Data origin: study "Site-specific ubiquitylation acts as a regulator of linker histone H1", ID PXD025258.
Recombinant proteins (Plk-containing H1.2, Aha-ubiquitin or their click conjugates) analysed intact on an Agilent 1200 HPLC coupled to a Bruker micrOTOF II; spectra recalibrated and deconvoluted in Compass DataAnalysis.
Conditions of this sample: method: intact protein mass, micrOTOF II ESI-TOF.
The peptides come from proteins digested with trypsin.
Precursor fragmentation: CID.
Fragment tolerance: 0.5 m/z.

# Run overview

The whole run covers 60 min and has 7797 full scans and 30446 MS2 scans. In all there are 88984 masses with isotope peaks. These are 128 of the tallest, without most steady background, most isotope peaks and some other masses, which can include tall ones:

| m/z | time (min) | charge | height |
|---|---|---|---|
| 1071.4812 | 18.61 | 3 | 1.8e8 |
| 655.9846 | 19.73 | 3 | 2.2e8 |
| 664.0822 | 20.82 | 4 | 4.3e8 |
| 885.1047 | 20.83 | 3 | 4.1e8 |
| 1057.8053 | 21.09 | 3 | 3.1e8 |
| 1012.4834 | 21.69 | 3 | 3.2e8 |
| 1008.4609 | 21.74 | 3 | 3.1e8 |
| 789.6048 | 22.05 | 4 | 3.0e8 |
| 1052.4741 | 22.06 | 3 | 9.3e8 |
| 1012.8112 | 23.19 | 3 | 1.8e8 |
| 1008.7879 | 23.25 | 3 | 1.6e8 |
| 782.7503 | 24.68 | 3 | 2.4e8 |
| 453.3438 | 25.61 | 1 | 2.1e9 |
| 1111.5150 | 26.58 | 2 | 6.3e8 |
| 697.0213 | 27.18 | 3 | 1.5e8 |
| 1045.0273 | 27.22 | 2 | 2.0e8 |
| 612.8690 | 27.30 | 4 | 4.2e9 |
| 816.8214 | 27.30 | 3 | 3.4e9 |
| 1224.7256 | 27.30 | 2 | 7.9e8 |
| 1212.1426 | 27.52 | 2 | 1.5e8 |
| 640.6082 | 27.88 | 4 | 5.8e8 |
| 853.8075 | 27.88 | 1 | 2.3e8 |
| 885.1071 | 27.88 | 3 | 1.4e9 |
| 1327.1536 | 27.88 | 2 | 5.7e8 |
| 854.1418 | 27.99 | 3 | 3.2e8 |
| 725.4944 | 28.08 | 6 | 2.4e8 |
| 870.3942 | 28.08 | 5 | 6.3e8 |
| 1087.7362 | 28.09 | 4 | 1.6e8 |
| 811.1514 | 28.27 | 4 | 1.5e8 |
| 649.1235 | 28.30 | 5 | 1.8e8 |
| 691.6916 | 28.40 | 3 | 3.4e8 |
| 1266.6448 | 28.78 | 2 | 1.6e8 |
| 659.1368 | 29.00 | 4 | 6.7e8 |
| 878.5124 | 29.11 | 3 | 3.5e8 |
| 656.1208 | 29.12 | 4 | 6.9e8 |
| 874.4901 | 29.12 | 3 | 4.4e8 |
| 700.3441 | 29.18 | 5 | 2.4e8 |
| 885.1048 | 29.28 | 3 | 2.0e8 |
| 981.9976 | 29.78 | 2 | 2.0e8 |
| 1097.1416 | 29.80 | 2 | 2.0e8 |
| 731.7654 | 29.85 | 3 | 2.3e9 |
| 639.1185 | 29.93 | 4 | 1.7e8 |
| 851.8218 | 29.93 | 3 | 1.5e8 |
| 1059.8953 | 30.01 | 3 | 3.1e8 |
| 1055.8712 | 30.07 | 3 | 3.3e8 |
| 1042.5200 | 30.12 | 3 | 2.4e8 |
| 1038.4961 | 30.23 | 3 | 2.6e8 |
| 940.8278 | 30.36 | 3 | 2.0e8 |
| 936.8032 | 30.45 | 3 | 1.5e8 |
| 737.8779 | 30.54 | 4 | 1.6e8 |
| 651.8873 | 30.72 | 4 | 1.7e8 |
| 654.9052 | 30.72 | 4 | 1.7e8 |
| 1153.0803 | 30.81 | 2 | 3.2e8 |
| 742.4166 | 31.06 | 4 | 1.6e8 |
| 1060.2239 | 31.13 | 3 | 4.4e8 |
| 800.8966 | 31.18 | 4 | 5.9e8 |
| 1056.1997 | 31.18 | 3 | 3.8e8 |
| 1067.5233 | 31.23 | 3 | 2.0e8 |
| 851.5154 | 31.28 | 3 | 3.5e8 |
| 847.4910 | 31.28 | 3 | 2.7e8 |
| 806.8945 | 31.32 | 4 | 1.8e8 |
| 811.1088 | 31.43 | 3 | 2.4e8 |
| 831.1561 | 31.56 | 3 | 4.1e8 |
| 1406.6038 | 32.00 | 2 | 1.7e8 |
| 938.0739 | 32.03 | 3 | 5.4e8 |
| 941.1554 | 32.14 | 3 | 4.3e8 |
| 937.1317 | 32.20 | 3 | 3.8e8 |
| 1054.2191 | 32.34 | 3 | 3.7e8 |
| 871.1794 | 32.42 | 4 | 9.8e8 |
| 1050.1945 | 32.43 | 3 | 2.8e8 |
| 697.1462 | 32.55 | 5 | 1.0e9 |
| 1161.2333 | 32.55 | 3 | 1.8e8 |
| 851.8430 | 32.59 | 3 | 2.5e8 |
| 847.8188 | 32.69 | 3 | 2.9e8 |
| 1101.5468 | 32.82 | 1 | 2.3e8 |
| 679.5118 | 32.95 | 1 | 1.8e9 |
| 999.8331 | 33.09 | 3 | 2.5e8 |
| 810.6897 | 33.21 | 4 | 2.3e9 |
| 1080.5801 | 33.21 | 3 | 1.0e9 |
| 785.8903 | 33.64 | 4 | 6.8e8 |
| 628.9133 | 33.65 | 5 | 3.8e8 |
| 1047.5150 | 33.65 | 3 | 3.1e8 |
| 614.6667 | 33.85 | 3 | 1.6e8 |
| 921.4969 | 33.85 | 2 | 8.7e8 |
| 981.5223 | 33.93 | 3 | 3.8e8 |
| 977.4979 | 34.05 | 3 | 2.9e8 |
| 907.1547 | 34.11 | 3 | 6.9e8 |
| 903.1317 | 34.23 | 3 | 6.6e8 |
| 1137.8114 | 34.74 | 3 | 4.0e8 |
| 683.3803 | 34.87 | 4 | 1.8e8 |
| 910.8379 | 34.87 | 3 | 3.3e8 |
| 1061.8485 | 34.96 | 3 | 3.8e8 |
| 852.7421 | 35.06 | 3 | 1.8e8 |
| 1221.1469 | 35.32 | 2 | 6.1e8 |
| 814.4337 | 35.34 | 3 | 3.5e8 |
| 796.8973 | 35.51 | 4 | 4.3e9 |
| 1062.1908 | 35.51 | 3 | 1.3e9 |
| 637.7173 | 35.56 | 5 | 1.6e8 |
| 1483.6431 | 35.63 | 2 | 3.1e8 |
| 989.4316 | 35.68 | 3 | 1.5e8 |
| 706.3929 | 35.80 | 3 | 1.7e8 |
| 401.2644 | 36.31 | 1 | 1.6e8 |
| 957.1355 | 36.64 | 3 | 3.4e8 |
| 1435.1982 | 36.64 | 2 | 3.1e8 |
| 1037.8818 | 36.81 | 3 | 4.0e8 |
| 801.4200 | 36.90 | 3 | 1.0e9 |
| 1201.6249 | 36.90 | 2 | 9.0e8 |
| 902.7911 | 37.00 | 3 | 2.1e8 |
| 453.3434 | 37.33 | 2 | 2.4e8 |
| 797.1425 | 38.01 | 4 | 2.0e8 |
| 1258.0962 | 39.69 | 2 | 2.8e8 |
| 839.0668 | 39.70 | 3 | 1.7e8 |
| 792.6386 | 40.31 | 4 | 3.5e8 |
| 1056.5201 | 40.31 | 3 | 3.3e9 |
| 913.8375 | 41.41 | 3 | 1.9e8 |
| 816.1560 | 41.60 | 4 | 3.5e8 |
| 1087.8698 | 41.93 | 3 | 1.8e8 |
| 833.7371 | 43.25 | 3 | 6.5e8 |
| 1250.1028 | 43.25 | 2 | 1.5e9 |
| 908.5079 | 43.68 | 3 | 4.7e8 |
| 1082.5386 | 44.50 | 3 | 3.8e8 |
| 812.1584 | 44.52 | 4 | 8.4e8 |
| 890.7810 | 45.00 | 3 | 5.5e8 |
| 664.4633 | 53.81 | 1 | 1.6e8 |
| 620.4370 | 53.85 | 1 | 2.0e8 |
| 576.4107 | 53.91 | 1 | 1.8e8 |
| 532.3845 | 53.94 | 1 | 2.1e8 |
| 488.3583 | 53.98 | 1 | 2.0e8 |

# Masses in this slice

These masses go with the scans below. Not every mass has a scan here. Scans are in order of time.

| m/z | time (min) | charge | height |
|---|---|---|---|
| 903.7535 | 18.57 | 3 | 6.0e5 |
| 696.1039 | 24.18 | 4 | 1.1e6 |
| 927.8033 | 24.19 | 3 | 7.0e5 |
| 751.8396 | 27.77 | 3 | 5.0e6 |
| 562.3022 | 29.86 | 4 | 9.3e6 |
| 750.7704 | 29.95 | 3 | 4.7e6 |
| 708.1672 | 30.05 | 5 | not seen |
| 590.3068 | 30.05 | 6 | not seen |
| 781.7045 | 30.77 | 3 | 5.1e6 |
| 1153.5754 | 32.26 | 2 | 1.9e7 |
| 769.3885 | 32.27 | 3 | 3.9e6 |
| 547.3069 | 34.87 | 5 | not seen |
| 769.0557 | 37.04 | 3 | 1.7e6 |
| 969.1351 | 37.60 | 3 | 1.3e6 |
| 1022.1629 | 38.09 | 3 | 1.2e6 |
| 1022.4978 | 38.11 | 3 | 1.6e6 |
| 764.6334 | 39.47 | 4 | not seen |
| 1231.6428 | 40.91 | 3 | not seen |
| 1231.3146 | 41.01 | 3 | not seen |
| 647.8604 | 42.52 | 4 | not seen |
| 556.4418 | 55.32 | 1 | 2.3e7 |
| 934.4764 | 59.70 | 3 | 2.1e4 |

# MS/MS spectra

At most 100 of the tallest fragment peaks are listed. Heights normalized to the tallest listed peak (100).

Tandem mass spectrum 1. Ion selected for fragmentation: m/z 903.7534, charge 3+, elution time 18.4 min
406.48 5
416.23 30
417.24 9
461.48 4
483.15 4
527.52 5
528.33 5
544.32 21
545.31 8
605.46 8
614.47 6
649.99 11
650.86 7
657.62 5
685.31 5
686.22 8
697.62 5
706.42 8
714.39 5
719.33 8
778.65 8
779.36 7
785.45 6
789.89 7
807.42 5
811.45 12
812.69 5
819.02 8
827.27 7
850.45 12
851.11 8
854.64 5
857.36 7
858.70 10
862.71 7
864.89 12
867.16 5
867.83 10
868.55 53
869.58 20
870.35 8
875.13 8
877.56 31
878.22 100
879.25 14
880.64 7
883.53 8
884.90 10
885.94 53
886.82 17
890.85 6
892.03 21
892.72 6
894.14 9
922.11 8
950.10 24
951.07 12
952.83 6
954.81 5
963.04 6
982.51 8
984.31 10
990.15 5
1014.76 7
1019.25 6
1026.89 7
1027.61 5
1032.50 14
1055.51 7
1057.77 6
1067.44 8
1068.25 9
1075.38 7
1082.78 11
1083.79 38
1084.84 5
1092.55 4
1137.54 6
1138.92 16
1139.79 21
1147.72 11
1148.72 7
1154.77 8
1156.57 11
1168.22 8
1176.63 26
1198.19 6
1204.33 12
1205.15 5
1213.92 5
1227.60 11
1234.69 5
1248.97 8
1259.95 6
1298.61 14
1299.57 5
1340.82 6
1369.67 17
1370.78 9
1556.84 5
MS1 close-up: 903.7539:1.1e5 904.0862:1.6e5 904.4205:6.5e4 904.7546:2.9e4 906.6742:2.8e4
Putative IDs: {"AAAAGGEQEAQATAAAGEGDNGPGLQGPSR": "firm, 99%"}
Fragment assignments: y4 416.23, y4 isotope 417.24, y5 544.32, y5 isotope 545.31, b15++ 649.99, b16++ 685.31, y15++ 706.42, y7 714.39, b18++ 778.65, b9 785.45, y8 811.45, y9-H2O 850.45, y9 868.55, y9 isotope 869.58, b22++ 950.10, y21++ 963.04, y10 982.51, b12 1055.51, b25++ 1083.79, y12-NH3 1137.54, b26++ 1147.72, b13 1156.57, b14 1227.60, b15 1298.61, b15 isotope 1299.57, b16 1369.67, b16 isotope 1370.78

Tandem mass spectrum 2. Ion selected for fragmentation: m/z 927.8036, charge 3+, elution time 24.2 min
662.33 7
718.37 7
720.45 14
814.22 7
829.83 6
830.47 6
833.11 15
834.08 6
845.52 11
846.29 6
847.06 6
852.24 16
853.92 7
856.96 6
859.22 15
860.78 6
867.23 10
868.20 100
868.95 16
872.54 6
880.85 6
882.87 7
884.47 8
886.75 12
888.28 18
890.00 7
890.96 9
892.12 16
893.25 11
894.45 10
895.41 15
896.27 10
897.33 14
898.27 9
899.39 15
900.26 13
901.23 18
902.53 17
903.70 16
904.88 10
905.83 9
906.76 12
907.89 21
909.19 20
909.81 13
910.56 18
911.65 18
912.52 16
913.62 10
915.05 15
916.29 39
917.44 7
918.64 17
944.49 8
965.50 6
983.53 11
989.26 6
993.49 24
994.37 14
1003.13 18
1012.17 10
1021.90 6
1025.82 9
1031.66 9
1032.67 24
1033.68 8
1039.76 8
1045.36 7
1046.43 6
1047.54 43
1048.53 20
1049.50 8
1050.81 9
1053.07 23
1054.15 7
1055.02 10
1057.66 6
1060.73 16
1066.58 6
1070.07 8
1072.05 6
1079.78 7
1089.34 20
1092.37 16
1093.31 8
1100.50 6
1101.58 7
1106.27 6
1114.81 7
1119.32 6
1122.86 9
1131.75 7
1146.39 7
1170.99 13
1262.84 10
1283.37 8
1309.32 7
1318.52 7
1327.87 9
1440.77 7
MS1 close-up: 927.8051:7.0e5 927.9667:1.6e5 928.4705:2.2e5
Putative IDs: {"KELAYLSELPPTPLHVSEDSSSPER": "firm, 99%"}
Fragment assignments: y6 662.33, b6 718.37, y13++ or b13++ 720.45, b15++ 845.52, y16++ 868.20, b8-H2O or y17-NH3++ 916.29, y9 993.49, y9 isotope 994.37, b18++ 1003.13, y19++ 1032.67, b9 1047.54, b9 isotope 1048.53, b19++ 1060.73, y20++ 1089.34, y10 1092.37, y10 isotope 1093.31, y23++ 1262.84

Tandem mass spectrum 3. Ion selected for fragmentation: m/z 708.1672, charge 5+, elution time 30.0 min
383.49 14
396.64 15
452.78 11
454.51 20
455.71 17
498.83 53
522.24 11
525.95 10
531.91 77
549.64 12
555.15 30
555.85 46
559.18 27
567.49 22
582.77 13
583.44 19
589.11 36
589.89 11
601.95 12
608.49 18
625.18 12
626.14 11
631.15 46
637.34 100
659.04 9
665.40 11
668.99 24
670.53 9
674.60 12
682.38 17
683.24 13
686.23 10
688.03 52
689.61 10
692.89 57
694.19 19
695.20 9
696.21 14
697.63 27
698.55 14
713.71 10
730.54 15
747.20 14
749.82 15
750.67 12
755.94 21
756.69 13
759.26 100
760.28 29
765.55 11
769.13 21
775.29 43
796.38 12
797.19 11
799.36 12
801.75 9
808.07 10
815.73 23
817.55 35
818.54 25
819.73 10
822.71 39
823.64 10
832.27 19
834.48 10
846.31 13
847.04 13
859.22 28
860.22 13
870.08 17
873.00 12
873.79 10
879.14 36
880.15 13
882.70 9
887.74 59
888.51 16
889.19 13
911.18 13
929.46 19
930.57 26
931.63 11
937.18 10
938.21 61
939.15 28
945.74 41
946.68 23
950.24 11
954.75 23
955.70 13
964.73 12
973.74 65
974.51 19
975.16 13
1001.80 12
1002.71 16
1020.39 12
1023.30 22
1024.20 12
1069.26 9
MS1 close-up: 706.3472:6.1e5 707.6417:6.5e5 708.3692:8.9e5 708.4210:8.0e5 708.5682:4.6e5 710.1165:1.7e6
Putative IDs: {"NHSHLWKPLLHEVATGSLDEGVDALSYLAHAR": "firm, 99%"}
Fragment assignments: b5 589.11, b6 775.29, y7 817.55, y16++ 859.22, y17++ 887.74, b16++ 911.18, y8 930.57, y8 isotope 931.63, y18++ 938.21, b17++ 954.75, y19++ 973.74, y20++ 1023.30

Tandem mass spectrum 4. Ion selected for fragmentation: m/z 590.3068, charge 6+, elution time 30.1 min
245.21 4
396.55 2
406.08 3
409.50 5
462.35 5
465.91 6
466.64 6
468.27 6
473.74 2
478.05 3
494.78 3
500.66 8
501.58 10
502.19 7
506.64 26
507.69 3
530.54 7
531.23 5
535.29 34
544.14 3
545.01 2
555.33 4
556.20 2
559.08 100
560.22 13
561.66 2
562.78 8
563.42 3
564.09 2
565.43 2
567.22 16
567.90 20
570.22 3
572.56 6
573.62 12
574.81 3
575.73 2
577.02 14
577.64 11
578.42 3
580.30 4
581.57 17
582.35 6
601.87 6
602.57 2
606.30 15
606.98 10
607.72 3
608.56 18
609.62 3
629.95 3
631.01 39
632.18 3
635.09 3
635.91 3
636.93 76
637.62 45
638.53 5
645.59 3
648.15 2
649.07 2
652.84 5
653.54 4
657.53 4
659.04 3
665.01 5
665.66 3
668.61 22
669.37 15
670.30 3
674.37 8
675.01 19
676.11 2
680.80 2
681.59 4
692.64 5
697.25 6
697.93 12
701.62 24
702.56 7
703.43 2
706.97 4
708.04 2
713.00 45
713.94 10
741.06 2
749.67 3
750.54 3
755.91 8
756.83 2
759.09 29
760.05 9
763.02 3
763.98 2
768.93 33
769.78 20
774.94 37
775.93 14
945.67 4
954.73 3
Putative IDs: {"NHSHLWKPLLHEVATGSLDEGVDALSYLAHAR": "good, 90%"}
Fragment assignments: b8++ 500.66, y9++ 501.58, y10++ 559.08, y5 567.22, y11++ 608.56, b17+++ or y12++ 636.93, y13++ 701.62, b19+++ 713.00, b20+++ 755.91, y14++ 759.09, b21+++ 774.94

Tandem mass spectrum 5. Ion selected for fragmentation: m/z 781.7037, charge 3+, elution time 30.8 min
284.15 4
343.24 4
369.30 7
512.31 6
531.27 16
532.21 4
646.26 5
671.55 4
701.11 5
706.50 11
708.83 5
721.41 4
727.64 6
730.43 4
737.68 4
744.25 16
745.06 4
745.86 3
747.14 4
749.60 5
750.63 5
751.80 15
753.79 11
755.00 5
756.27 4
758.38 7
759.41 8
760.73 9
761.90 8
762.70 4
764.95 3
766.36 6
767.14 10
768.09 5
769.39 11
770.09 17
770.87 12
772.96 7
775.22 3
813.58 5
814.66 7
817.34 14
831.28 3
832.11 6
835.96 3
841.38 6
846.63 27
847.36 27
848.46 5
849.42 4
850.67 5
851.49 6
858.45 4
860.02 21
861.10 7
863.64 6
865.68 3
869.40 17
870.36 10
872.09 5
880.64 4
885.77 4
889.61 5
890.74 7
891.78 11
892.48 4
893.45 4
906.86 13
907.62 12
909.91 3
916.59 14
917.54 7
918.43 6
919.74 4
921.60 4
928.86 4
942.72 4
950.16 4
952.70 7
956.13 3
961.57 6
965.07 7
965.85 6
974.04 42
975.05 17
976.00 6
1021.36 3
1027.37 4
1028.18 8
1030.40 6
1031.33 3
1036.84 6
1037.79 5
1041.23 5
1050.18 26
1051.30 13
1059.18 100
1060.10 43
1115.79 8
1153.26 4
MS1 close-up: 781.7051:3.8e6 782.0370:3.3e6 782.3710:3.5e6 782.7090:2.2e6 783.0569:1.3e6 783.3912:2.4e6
Putative IDs: unidentified

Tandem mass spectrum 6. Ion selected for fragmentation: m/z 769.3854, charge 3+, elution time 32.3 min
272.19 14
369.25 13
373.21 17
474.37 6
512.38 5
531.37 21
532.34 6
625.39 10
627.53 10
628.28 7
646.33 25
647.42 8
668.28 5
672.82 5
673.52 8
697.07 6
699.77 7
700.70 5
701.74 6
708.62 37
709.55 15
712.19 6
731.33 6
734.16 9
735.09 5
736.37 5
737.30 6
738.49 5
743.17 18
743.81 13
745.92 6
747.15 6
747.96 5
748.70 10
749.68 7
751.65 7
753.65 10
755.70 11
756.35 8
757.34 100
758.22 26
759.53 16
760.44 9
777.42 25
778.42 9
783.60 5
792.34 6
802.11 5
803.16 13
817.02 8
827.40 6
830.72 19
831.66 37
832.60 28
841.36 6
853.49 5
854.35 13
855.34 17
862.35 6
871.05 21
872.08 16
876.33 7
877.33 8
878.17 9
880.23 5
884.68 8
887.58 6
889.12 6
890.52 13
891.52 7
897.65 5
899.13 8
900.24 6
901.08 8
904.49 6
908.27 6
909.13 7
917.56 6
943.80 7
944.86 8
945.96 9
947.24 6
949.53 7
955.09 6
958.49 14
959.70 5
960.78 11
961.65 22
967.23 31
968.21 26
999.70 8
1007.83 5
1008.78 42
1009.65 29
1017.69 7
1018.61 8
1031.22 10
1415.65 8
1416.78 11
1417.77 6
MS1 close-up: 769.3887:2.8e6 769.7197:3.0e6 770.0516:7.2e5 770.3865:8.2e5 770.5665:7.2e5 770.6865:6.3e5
Putative IDs: {"IIGIDLGTTN[Deamidated]SC[Carbamidomethyl]VAIMDGTTPR": "good, 90%", "IIGIDLGTTNSC[Carbamidomethyl]VAIMDGTTPR via the M+1 peak": "speculative, 5%"}
Fragment assignments for the first candidate: y2 272.19, y3 373.21, y4 474.37, b5 512.38, y5 531.37, y5 isotope 532.34, b6 625.39, y6 646.33, y6 isotope 647.42, b13++ 673.52, b14++ 708.62, y7 777.42, y7 isotope 778.42, b8 783.60, y16++ 841.36, b9 884.68, y8 890.52, y8 isotope 891.52, b19-H2O++ 958.49, y9 961.65, b19++ 967.23, b10 999.70, b14 1416.78, b14 isotope 1417.77

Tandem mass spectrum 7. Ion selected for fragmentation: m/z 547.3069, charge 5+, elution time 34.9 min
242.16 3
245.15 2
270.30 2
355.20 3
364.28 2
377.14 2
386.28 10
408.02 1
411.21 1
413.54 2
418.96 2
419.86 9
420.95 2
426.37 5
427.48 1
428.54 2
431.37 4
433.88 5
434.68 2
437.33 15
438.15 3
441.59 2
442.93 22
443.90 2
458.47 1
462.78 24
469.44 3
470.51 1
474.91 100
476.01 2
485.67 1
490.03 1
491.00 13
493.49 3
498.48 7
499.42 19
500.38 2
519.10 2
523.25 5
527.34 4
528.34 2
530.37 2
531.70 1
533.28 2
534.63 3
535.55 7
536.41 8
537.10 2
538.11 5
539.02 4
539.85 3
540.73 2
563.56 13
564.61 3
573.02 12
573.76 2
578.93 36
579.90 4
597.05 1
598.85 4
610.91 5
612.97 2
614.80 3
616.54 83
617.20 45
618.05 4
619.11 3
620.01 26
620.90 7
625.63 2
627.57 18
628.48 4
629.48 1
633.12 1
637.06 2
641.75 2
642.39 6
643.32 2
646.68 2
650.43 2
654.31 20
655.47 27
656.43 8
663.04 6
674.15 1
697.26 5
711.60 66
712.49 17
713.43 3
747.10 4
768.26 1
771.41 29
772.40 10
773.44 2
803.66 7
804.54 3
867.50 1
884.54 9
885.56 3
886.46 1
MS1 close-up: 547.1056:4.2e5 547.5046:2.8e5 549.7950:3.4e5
Putative IDs: {"HLIYDEILQLAPAGAFNLHGSLLPK via the M+2 peak": "firm, 99%"}
Fragment assignments: b6++ 386.28, b7++ 442.93, y14+++ 474.91, b4 527.34, b9++ or y10++ 563.56, y17+++ 578.93, y18+++ 616.54, b10++ 620.01, y12++ 627.57, b5 642.39, b5 isotope 643.32, b11++ 655.47, y14++ 711.60, b6 771.41, b6 isotope 772.40, b7 884.54, b7 isotope 885.56

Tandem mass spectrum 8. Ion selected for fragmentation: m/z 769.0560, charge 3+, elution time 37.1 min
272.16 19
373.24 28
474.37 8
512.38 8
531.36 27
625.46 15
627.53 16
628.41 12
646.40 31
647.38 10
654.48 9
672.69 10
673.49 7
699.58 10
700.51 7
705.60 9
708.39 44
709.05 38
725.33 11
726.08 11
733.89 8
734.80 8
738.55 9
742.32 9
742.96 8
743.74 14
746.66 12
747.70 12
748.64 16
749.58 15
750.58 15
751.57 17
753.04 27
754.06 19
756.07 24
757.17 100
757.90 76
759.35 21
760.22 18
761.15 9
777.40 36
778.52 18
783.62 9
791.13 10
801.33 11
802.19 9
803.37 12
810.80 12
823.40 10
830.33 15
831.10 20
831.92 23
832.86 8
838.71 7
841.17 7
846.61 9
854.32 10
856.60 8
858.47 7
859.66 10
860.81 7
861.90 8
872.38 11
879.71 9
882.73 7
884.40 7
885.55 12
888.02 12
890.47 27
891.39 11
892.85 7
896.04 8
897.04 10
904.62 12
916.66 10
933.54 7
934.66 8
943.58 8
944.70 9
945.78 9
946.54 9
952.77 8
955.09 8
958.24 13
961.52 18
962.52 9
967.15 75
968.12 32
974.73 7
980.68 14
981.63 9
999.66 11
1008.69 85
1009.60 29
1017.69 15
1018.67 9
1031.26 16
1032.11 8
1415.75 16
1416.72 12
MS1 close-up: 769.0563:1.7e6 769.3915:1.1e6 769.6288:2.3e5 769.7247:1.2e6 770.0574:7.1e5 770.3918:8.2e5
Relative to scan 6, this peptide measures about 0.99 Da lighter. Shared peaks include scan 6's y3, y4, y5, y6, y7, y8, y9 and y16++.
Putative IDs: {"IIGIDLGTTNSC[Carbamidomethyl]VAIMDGTTPR": "firm, 99%"}
Fragment assignments: y2 272.16, y3 373.24, y4 474.37, b5 512.38, y5 531.36, b6 625.46, y6 646.40, y6 isotope 647.38, y12++ or a7 654.48, b14-H2O++ 699.58, b14++ 708.39, b15-H2O++ 756.07, y7-H2O 759.35, y7 777.40, y7 isotope 778.52, b8 783.62, y16++ 841.17, a9 856.60, b9 884.40, b17++ 888.02, y8 890.47, y8 isotope 891.39, b18++ 916.66, y9-H2O 943.58, y18++ 955.09, y9 961.52, y9 isotope 962.52, b19++ 967.15, b20-H2O++ 1008.69, b20++ 1017.69, b14 1415.75, b14 isotope 1416.72

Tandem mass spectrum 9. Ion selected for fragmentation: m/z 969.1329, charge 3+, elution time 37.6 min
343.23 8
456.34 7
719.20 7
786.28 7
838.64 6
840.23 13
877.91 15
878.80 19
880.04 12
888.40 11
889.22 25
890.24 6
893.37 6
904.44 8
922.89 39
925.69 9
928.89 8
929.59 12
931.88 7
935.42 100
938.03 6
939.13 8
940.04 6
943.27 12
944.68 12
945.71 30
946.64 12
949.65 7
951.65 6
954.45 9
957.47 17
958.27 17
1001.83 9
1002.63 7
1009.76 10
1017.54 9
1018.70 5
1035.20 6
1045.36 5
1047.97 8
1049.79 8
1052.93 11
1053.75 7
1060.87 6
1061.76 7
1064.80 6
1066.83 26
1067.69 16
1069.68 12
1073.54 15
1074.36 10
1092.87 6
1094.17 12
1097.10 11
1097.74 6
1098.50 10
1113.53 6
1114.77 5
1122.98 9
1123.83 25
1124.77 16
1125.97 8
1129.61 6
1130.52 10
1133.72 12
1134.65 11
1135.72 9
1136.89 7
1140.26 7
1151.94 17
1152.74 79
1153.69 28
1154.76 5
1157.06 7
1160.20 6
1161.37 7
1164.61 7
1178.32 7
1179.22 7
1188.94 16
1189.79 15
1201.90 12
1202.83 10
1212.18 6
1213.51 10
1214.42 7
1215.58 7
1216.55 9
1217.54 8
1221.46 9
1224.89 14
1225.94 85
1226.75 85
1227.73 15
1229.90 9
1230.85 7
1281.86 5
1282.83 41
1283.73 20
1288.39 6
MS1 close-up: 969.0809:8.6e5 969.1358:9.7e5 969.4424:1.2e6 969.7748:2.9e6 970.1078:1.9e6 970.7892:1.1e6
Putative IDs: {"SIEQAMLDAGLSAEEASAGAHAAMINFAK via the M+1 peak": "speculative, 35%", "SIEQAMLDAGLSAEEASAGAHAAMIN[Deamidated]FAK": "speculative, 25%"}
Fragment assignments for the first candidate: b8 or y18++ 888.40, y22++ 1066.83, y10 1073.54, y10 isotope 1074.36, y11-NH3 1113.53, y23++ 1122.98, b11 1129.61, y11 1130.52, b24++ 1157.06, y24++ 1188.94, b25++ 1213.51, b12 1216.55, b12 isotope 1217.54

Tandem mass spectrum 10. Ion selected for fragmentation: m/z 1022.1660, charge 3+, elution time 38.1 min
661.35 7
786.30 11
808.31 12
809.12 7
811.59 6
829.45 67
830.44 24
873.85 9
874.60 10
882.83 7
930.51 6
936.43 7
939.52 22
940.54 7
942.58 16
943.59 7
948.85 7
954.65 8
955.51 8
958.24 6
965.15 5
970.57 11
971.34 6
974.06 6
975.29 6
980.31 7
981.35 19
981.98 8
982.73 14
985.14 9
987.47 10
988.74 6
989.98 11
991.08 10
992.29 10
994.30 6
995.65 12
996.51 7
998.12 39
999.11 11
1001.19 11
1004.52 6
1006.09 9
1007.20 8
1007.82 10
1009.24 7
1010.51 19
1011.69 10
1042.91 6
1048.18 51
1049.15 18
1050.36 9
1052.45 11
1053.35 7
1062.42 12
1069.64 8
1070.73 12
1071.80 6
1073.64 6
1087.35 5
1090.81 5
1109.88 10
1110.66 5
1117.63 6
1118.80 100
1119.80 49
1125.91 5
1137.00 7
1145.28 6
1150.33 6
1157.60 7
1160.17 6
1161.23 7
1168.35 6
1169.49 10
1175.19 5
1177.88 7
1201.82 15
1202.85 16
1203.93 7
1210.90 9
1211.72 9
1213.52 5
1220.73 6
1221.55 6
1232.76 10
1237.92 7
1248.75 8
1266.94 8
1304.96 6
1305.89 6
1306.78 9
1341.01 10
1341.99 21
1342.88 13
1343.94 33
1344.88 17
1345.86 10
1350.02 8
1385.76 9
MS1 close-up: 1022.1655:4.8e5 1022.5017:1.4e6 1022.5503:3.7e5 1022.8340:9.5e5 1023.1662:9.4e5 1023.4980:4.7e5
Putative IDs: {"LPSSFLPDEDQGVFMTMVQLPAGATQER": "good, 90%"}
Fragment assignments: y6 661.35, y8 829.45, y8 isotope 830.44, y9 942.58, y9 isotope 943.59, y18++ 982.73, b18++ 998.12, y10 1070.73, y10 isotope 1071.80, b20++ 1118.80, y11 1169.49, b22++ 1202.85, y22++ 1210.90, b24++ or y23++ 1266.94, y24++ 1341.01, b13 1385.76

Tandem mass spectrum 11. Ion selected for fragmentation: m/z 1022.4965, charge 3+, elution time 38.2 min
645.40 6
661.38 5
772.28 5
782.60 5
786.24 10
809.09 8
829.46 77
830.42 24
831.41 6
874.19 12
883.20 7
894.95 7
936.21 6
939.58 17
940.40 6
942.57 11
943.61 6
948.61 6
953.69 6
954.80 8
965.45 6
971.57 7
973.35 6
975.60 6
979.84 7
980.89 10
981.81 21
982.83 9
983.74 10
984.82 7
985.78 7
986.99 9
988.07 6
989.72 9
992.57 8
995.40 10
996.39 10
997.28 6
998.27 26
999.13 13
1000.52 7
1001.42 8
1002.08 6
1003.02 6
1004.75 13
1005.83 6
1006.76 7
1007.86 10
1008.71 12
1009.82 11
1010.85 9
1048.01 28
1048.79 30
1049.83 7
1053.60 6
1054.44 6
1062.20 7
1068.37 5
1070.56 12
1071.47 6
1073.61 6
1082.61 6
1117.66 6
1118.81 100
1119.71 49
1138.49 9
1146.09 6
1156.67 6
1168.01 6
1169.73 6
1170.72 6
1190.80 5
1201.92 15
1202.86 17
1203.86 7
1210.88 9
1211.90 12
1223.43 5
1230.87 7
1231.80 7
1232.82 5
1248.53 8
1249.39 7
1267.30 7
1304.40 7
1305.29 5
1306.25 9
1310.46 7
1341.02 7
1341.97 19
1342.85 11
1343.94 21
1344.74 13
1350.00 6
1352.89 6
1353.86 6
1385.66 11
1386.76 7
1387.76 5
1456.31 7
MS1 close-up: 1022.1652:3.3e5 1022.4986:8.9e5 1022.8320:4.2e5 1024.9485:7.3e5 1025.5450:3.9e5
Putative IDs: {"LPSSFLPDEDQGVFMTMVQLPAGATQER via the M+1 peak": "good, 85%"}
Fragment assignments: b6 645.40, y6 661.38, y8 829.46, y8 isotope 830.42, b17-H2O++ 939.58, y9 942.57, y9 isotope 943.61, b18++ 998.27, y10 1070.56, y10 isotope 1071.47, b20++ 1118.81, y11 1169.73, b22++ 1202.86, y22++ 1210.88, b13 1385.66, b13 isotope 1386.76

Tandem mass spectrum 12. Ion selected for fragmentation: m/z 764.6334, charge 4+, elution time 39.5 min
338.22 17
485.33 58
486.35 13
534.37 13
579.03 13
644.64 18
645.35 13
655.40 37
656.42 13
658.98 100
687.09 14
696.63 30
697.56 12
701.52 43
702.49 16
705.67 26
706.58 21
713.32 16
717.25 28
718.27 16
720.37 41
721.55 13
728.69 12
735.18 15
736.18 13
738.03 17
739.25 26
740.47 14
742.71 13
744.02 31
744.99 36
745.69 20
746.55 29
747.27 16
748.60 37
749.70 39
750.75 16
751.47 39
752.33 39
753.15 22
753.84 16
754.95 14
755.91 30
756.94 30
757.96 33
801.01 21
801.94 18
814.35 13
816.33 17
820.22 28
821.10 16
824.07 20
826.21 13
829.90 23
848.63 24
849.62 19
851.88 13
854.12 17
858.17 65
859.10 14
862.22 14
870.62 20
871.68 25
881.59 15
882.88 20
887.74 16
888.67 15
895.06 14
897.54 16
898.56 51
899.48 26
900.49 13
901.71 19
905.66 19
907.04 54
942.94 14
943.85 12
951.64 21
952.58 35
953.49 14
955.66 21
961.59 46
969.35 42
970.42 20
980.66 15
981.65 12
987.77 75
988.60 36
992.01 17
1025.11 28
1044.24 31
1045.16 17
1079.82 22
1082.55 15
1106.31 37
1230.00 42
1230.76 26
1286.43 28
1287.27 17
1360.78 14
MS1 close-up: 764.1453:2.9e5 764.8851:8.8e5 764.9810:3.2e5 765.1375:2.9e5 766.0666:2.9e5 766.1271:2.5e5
Putative IDs: {"NHIHVLEENMALLMEQAIANEGLFYR": "firm, 99%"}
Fragment assignments: y2 338.22, y3 485.33, y3 isotope 486.35, y5 655.40, y5 isotope 656.42, b17+++ 658.98, b12++ 701.52, b19+++ 720.37, b13++ 757.96, b23+++ 858.17, y7 898.56, y7 isotope 899.48, b24+++ 907.04, y8 969.35, y8 isotope 970.42, b17++ 987.77, b18++ 1044.24, b19++ 1079.82, y9 1082.55, b22++ 1230.00, b23++ 1286.43

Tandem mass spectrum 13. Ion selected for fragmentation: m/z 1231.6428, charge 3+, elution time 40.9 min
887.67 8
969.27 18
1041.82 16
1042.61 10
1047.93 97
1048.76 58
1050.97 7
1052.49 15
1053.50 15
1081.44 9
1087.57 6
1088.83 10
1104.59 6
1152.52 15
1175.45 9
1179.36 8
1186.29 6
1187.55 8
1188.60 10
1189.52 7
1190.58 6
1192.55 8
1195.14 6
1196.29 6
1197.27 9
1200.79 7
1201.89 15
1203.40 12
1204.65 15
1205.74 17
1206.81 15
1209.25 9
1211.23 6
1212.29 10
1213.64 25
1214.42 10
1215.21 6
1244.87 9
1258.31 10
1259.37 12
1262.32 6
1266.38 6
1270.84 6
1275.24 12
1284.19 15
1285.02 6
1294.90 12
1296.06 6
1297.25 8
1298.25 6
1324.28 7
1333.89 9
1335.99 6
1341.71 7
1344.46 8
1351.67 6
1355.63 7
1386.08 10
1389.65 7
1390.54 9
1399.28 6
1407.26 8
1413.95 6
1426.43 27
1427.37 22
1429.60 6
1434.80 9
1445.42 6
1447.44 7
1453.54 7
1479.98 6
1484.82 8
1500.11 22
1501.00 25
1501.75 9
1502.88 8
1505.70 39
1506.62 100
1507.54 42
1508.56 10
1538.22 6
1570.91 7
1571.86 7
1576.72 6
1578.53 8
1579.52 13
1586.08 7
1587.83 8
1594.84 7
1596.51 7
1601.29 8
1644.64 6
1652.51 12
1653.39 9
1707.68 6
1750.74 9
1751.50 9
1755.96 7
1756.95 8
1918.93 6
Putative IDs: {"AIENLTQGNYTPSPGVIYPTLDFLQ[Deamidated]EQSLITIR": "tentative, 45%", "AIENLTQGNYTPSPGVIYPTLDFLQEQ[Deamidated]SLITIR": "speculative, 35%"}
Fragment assignments for the first candidate: b10-NH3 1087.57, y9 1088.83, b10 1104.59, y20++ 1152.52, b11-NH3 1188.60, b11-NH3 isotope 1189.52, y21++ 1196.29, y10 1201.89, b11 1205.74, b11 isotope 1206.81, y22++ 1244.87, b13 1389.65, b29++ 1596.51, b17 1755.96, b17 isotope 1756.95, b18 1918.93

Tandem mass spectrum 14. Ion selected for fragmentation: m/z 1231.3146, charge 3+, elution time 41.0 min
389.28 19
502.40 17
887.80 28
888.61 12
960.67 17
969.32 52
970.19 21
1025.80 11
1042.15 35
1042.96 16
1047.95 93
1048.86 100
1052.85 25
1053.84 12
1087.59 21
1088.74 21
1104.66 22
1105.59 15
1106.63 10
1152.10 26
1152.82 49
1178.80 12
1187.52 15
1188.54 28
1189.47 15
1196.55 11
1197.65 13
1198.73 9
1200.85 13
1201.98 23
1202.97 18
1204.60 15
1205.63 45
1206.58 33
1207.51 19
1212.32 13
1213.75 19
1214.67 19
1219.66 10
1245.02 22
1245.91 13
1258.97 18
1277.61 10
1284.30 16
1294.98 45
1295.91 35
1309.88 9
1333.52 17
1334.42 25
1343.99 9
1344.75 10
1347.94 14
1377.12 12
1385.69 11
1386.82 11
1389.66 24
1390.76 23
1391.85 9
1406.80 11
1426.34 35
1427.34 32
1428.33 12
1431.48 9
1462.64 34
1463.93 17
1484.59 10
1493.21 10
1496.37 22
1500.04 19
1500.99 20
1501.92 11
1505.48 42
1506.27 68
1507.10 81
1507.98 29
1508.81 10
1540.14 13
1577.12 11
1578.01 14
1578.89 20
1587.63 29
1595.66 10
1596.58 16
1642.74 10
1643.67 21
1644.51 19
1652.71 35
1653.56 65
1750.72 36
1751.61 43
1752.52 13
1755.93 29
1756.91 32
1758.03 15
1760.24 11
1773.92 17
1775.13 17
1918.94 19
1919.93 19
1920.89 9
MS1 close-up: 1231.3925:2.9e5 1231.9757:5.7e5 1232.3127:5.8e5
Putative IDs: {"AIENLTQGNYTPSPGVIYPTLDFLQEQSLITIR": "good, 90%"}
Fragment assignments: y3 389.28, y4 502.40, y15++ 887.80, y16++ 969.32, y17++ 1025.80, y9 1087.59, b10 1104.66, b10 isotope 1105.59, y20++ 1152.10, b11-NH3 1188.54, b11-NH3 isotope 1189.47, y10 1200.85, b11 1205.63, b11 isotope 1206.58, y23++ 1294.98, y11 1347.94, b13 1389.66, b13 isotope 1390.76, y12 1462.64, b16 1642.74, b30++ 1652.71, b32-H2O++ 1750.72, b17 1755.93, b17 isotope 1756.91, y15 1773.92, b18 1918.94, b18 isotope 1919.93

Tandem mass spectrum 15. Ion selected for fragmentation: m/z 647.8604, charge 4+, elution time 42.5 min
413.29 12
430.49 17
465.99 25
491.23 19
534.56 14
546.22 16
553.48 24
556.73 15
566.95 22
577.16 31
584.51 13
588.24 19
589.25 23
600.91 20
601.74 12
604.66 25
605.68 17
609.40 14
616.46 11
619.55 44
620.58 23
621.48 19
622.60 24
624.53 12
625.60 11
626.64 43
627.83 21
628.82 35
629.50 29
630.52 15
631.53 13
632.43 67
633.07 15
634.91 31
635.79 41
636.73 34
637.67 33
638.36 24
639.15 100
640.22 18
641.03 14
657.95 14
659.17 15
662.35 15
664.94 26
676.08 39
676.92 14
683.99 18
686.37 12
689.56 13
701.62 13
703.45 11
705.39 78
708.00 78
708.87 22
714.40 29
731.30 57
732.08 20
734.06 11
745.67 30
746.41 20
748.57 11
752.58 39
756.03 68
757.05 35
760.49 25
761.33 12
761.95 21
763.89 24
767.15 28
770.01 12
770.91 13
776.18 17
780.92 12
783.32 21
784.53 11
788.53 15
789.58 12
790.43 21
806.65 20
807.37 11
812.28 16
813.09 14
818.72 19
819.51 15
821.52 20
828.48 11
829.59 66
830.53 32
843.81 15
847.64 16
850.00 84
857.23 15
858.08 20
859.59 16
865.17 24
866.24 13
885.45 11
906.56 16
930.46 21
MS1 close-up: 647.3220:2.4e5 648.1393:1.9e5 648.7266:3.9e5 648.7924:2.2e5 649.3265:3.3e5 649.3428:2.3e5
Putative IDs: {"VALIPFFAAFC[Carbamidomethyl]LPVFAHPETLVK via the M+1 peak": "firm, 99%"}
Fragment assignments: y15+++ 577.16, y5 589.25, y11++ or b11++ 619.55, y12++ or b12++ 676.08, y6 686.37, y19+++ 731.30, y13++ 756.03, b7 788.53, y14++ 829.59, b15++ 847.64, b8 859.59, y15++ 865.17, b9 930.46

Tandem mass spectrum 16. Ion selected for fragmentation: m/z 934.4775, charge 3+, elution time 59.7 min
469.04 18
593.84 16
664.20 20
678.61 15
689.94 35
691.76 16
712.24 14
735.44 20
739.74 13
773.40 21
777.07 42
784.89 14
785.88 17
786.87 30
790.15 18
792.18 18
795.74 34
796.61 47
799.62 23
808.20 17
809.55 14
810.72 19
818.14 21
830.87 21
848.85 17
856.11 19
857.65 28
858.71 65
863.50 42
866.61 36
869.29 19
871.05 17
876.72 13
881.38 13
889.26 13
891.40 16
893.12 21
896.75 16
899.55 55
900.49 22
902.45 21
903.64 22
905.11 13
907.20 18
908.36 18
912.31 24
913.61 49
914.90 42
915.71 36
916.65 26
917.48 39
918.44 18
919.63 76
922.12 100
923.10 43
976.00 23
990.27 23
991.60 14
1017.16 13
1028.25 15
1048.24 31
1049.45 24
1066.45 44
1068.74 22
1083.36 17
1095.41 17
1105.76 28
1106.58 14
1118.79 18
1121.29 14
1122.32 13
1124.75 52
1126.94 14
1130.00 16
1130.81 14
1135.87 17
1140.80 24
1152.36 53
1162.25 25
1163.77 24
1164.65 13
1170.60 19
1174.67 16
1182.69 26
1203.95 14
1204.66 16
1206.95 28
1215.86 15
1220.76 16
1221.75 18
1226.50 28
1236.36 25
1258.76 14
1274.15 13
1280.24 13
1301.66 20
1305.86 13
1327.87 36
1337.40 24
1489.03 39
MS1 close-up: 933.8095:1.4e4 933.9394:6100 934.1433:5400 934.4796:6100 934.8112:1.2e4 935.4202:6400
Putative IDs: unassigned

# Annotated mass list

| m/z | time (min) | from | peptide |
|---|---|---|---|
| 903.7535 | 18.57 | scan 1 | AAAAGGEQEAQATAAAGEGDNGPGLQGPSR |
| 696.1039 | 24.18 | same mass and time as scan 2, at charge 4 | KELAYLSELPPTPLHVSEDSSSPER |
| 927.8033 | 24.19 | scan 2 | KELAYLSELPPTPLHVSEDSSSPER |
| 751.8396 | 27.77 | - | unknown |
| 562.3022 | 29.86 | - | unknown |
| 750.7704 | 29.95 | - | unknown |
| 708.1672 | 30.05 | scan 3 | NHSHLWKPLLHEVATGSLDEGVDALSYLAHAR |
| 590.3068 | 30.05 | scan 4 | NHSHLWKPLLHEVATGSLDEGVDALSYLAHAR |
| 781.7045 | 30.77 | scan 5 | unknown |
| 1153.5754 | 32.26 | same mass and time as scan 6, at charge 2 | IIGIDLGTTN[Deamidated]SC[Carbamidomethyl]VAIMDGTTPR |
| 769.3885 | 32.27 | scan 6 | IIGIDLGTTN[Deamidated]SC[Carbamidomethyl]VAIMDGTTPR |
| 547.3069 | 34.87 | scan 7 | HLIYDEILQLAPAGAFNLHGSLLPK via the M+2 peak |
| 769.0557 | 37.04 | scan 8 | IIGIDLGTTNSC[Carbamidomethyl]VAIMDGTTPR |
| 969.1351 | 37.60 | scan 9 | SIEQAMLDAGLSAEEASAGAHAAMINFAK via the M+1 peak (only a guess) |
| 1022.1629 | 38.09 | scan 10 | LPSSFLPDEDQGVFMTMVQLPAGATQER |
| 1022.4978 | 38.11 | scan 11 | LPSSFLPDEDQGVFMTMVQLPAGATQER via the M+1 peak |
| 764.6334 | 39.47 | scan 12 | NHIHVLEENMALLMEQAIANEGLFYR |
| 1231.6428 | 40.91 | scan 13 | AIENLTQGNYTPSPGVIYPTLDFLQ[Deamidated]EQSLITIR (only a guess) |
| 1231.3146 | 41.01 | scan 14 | AIENLTQGNYTPSPGVIYPTLDFLQEQSLITIR |
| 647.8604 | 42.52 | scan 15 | VALIPFFAAFC[Carbamidomethyl]LPVFAHPETLVK via the M+1 peak |
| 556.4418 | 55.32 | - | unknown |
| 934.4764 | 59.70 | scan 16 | unknown |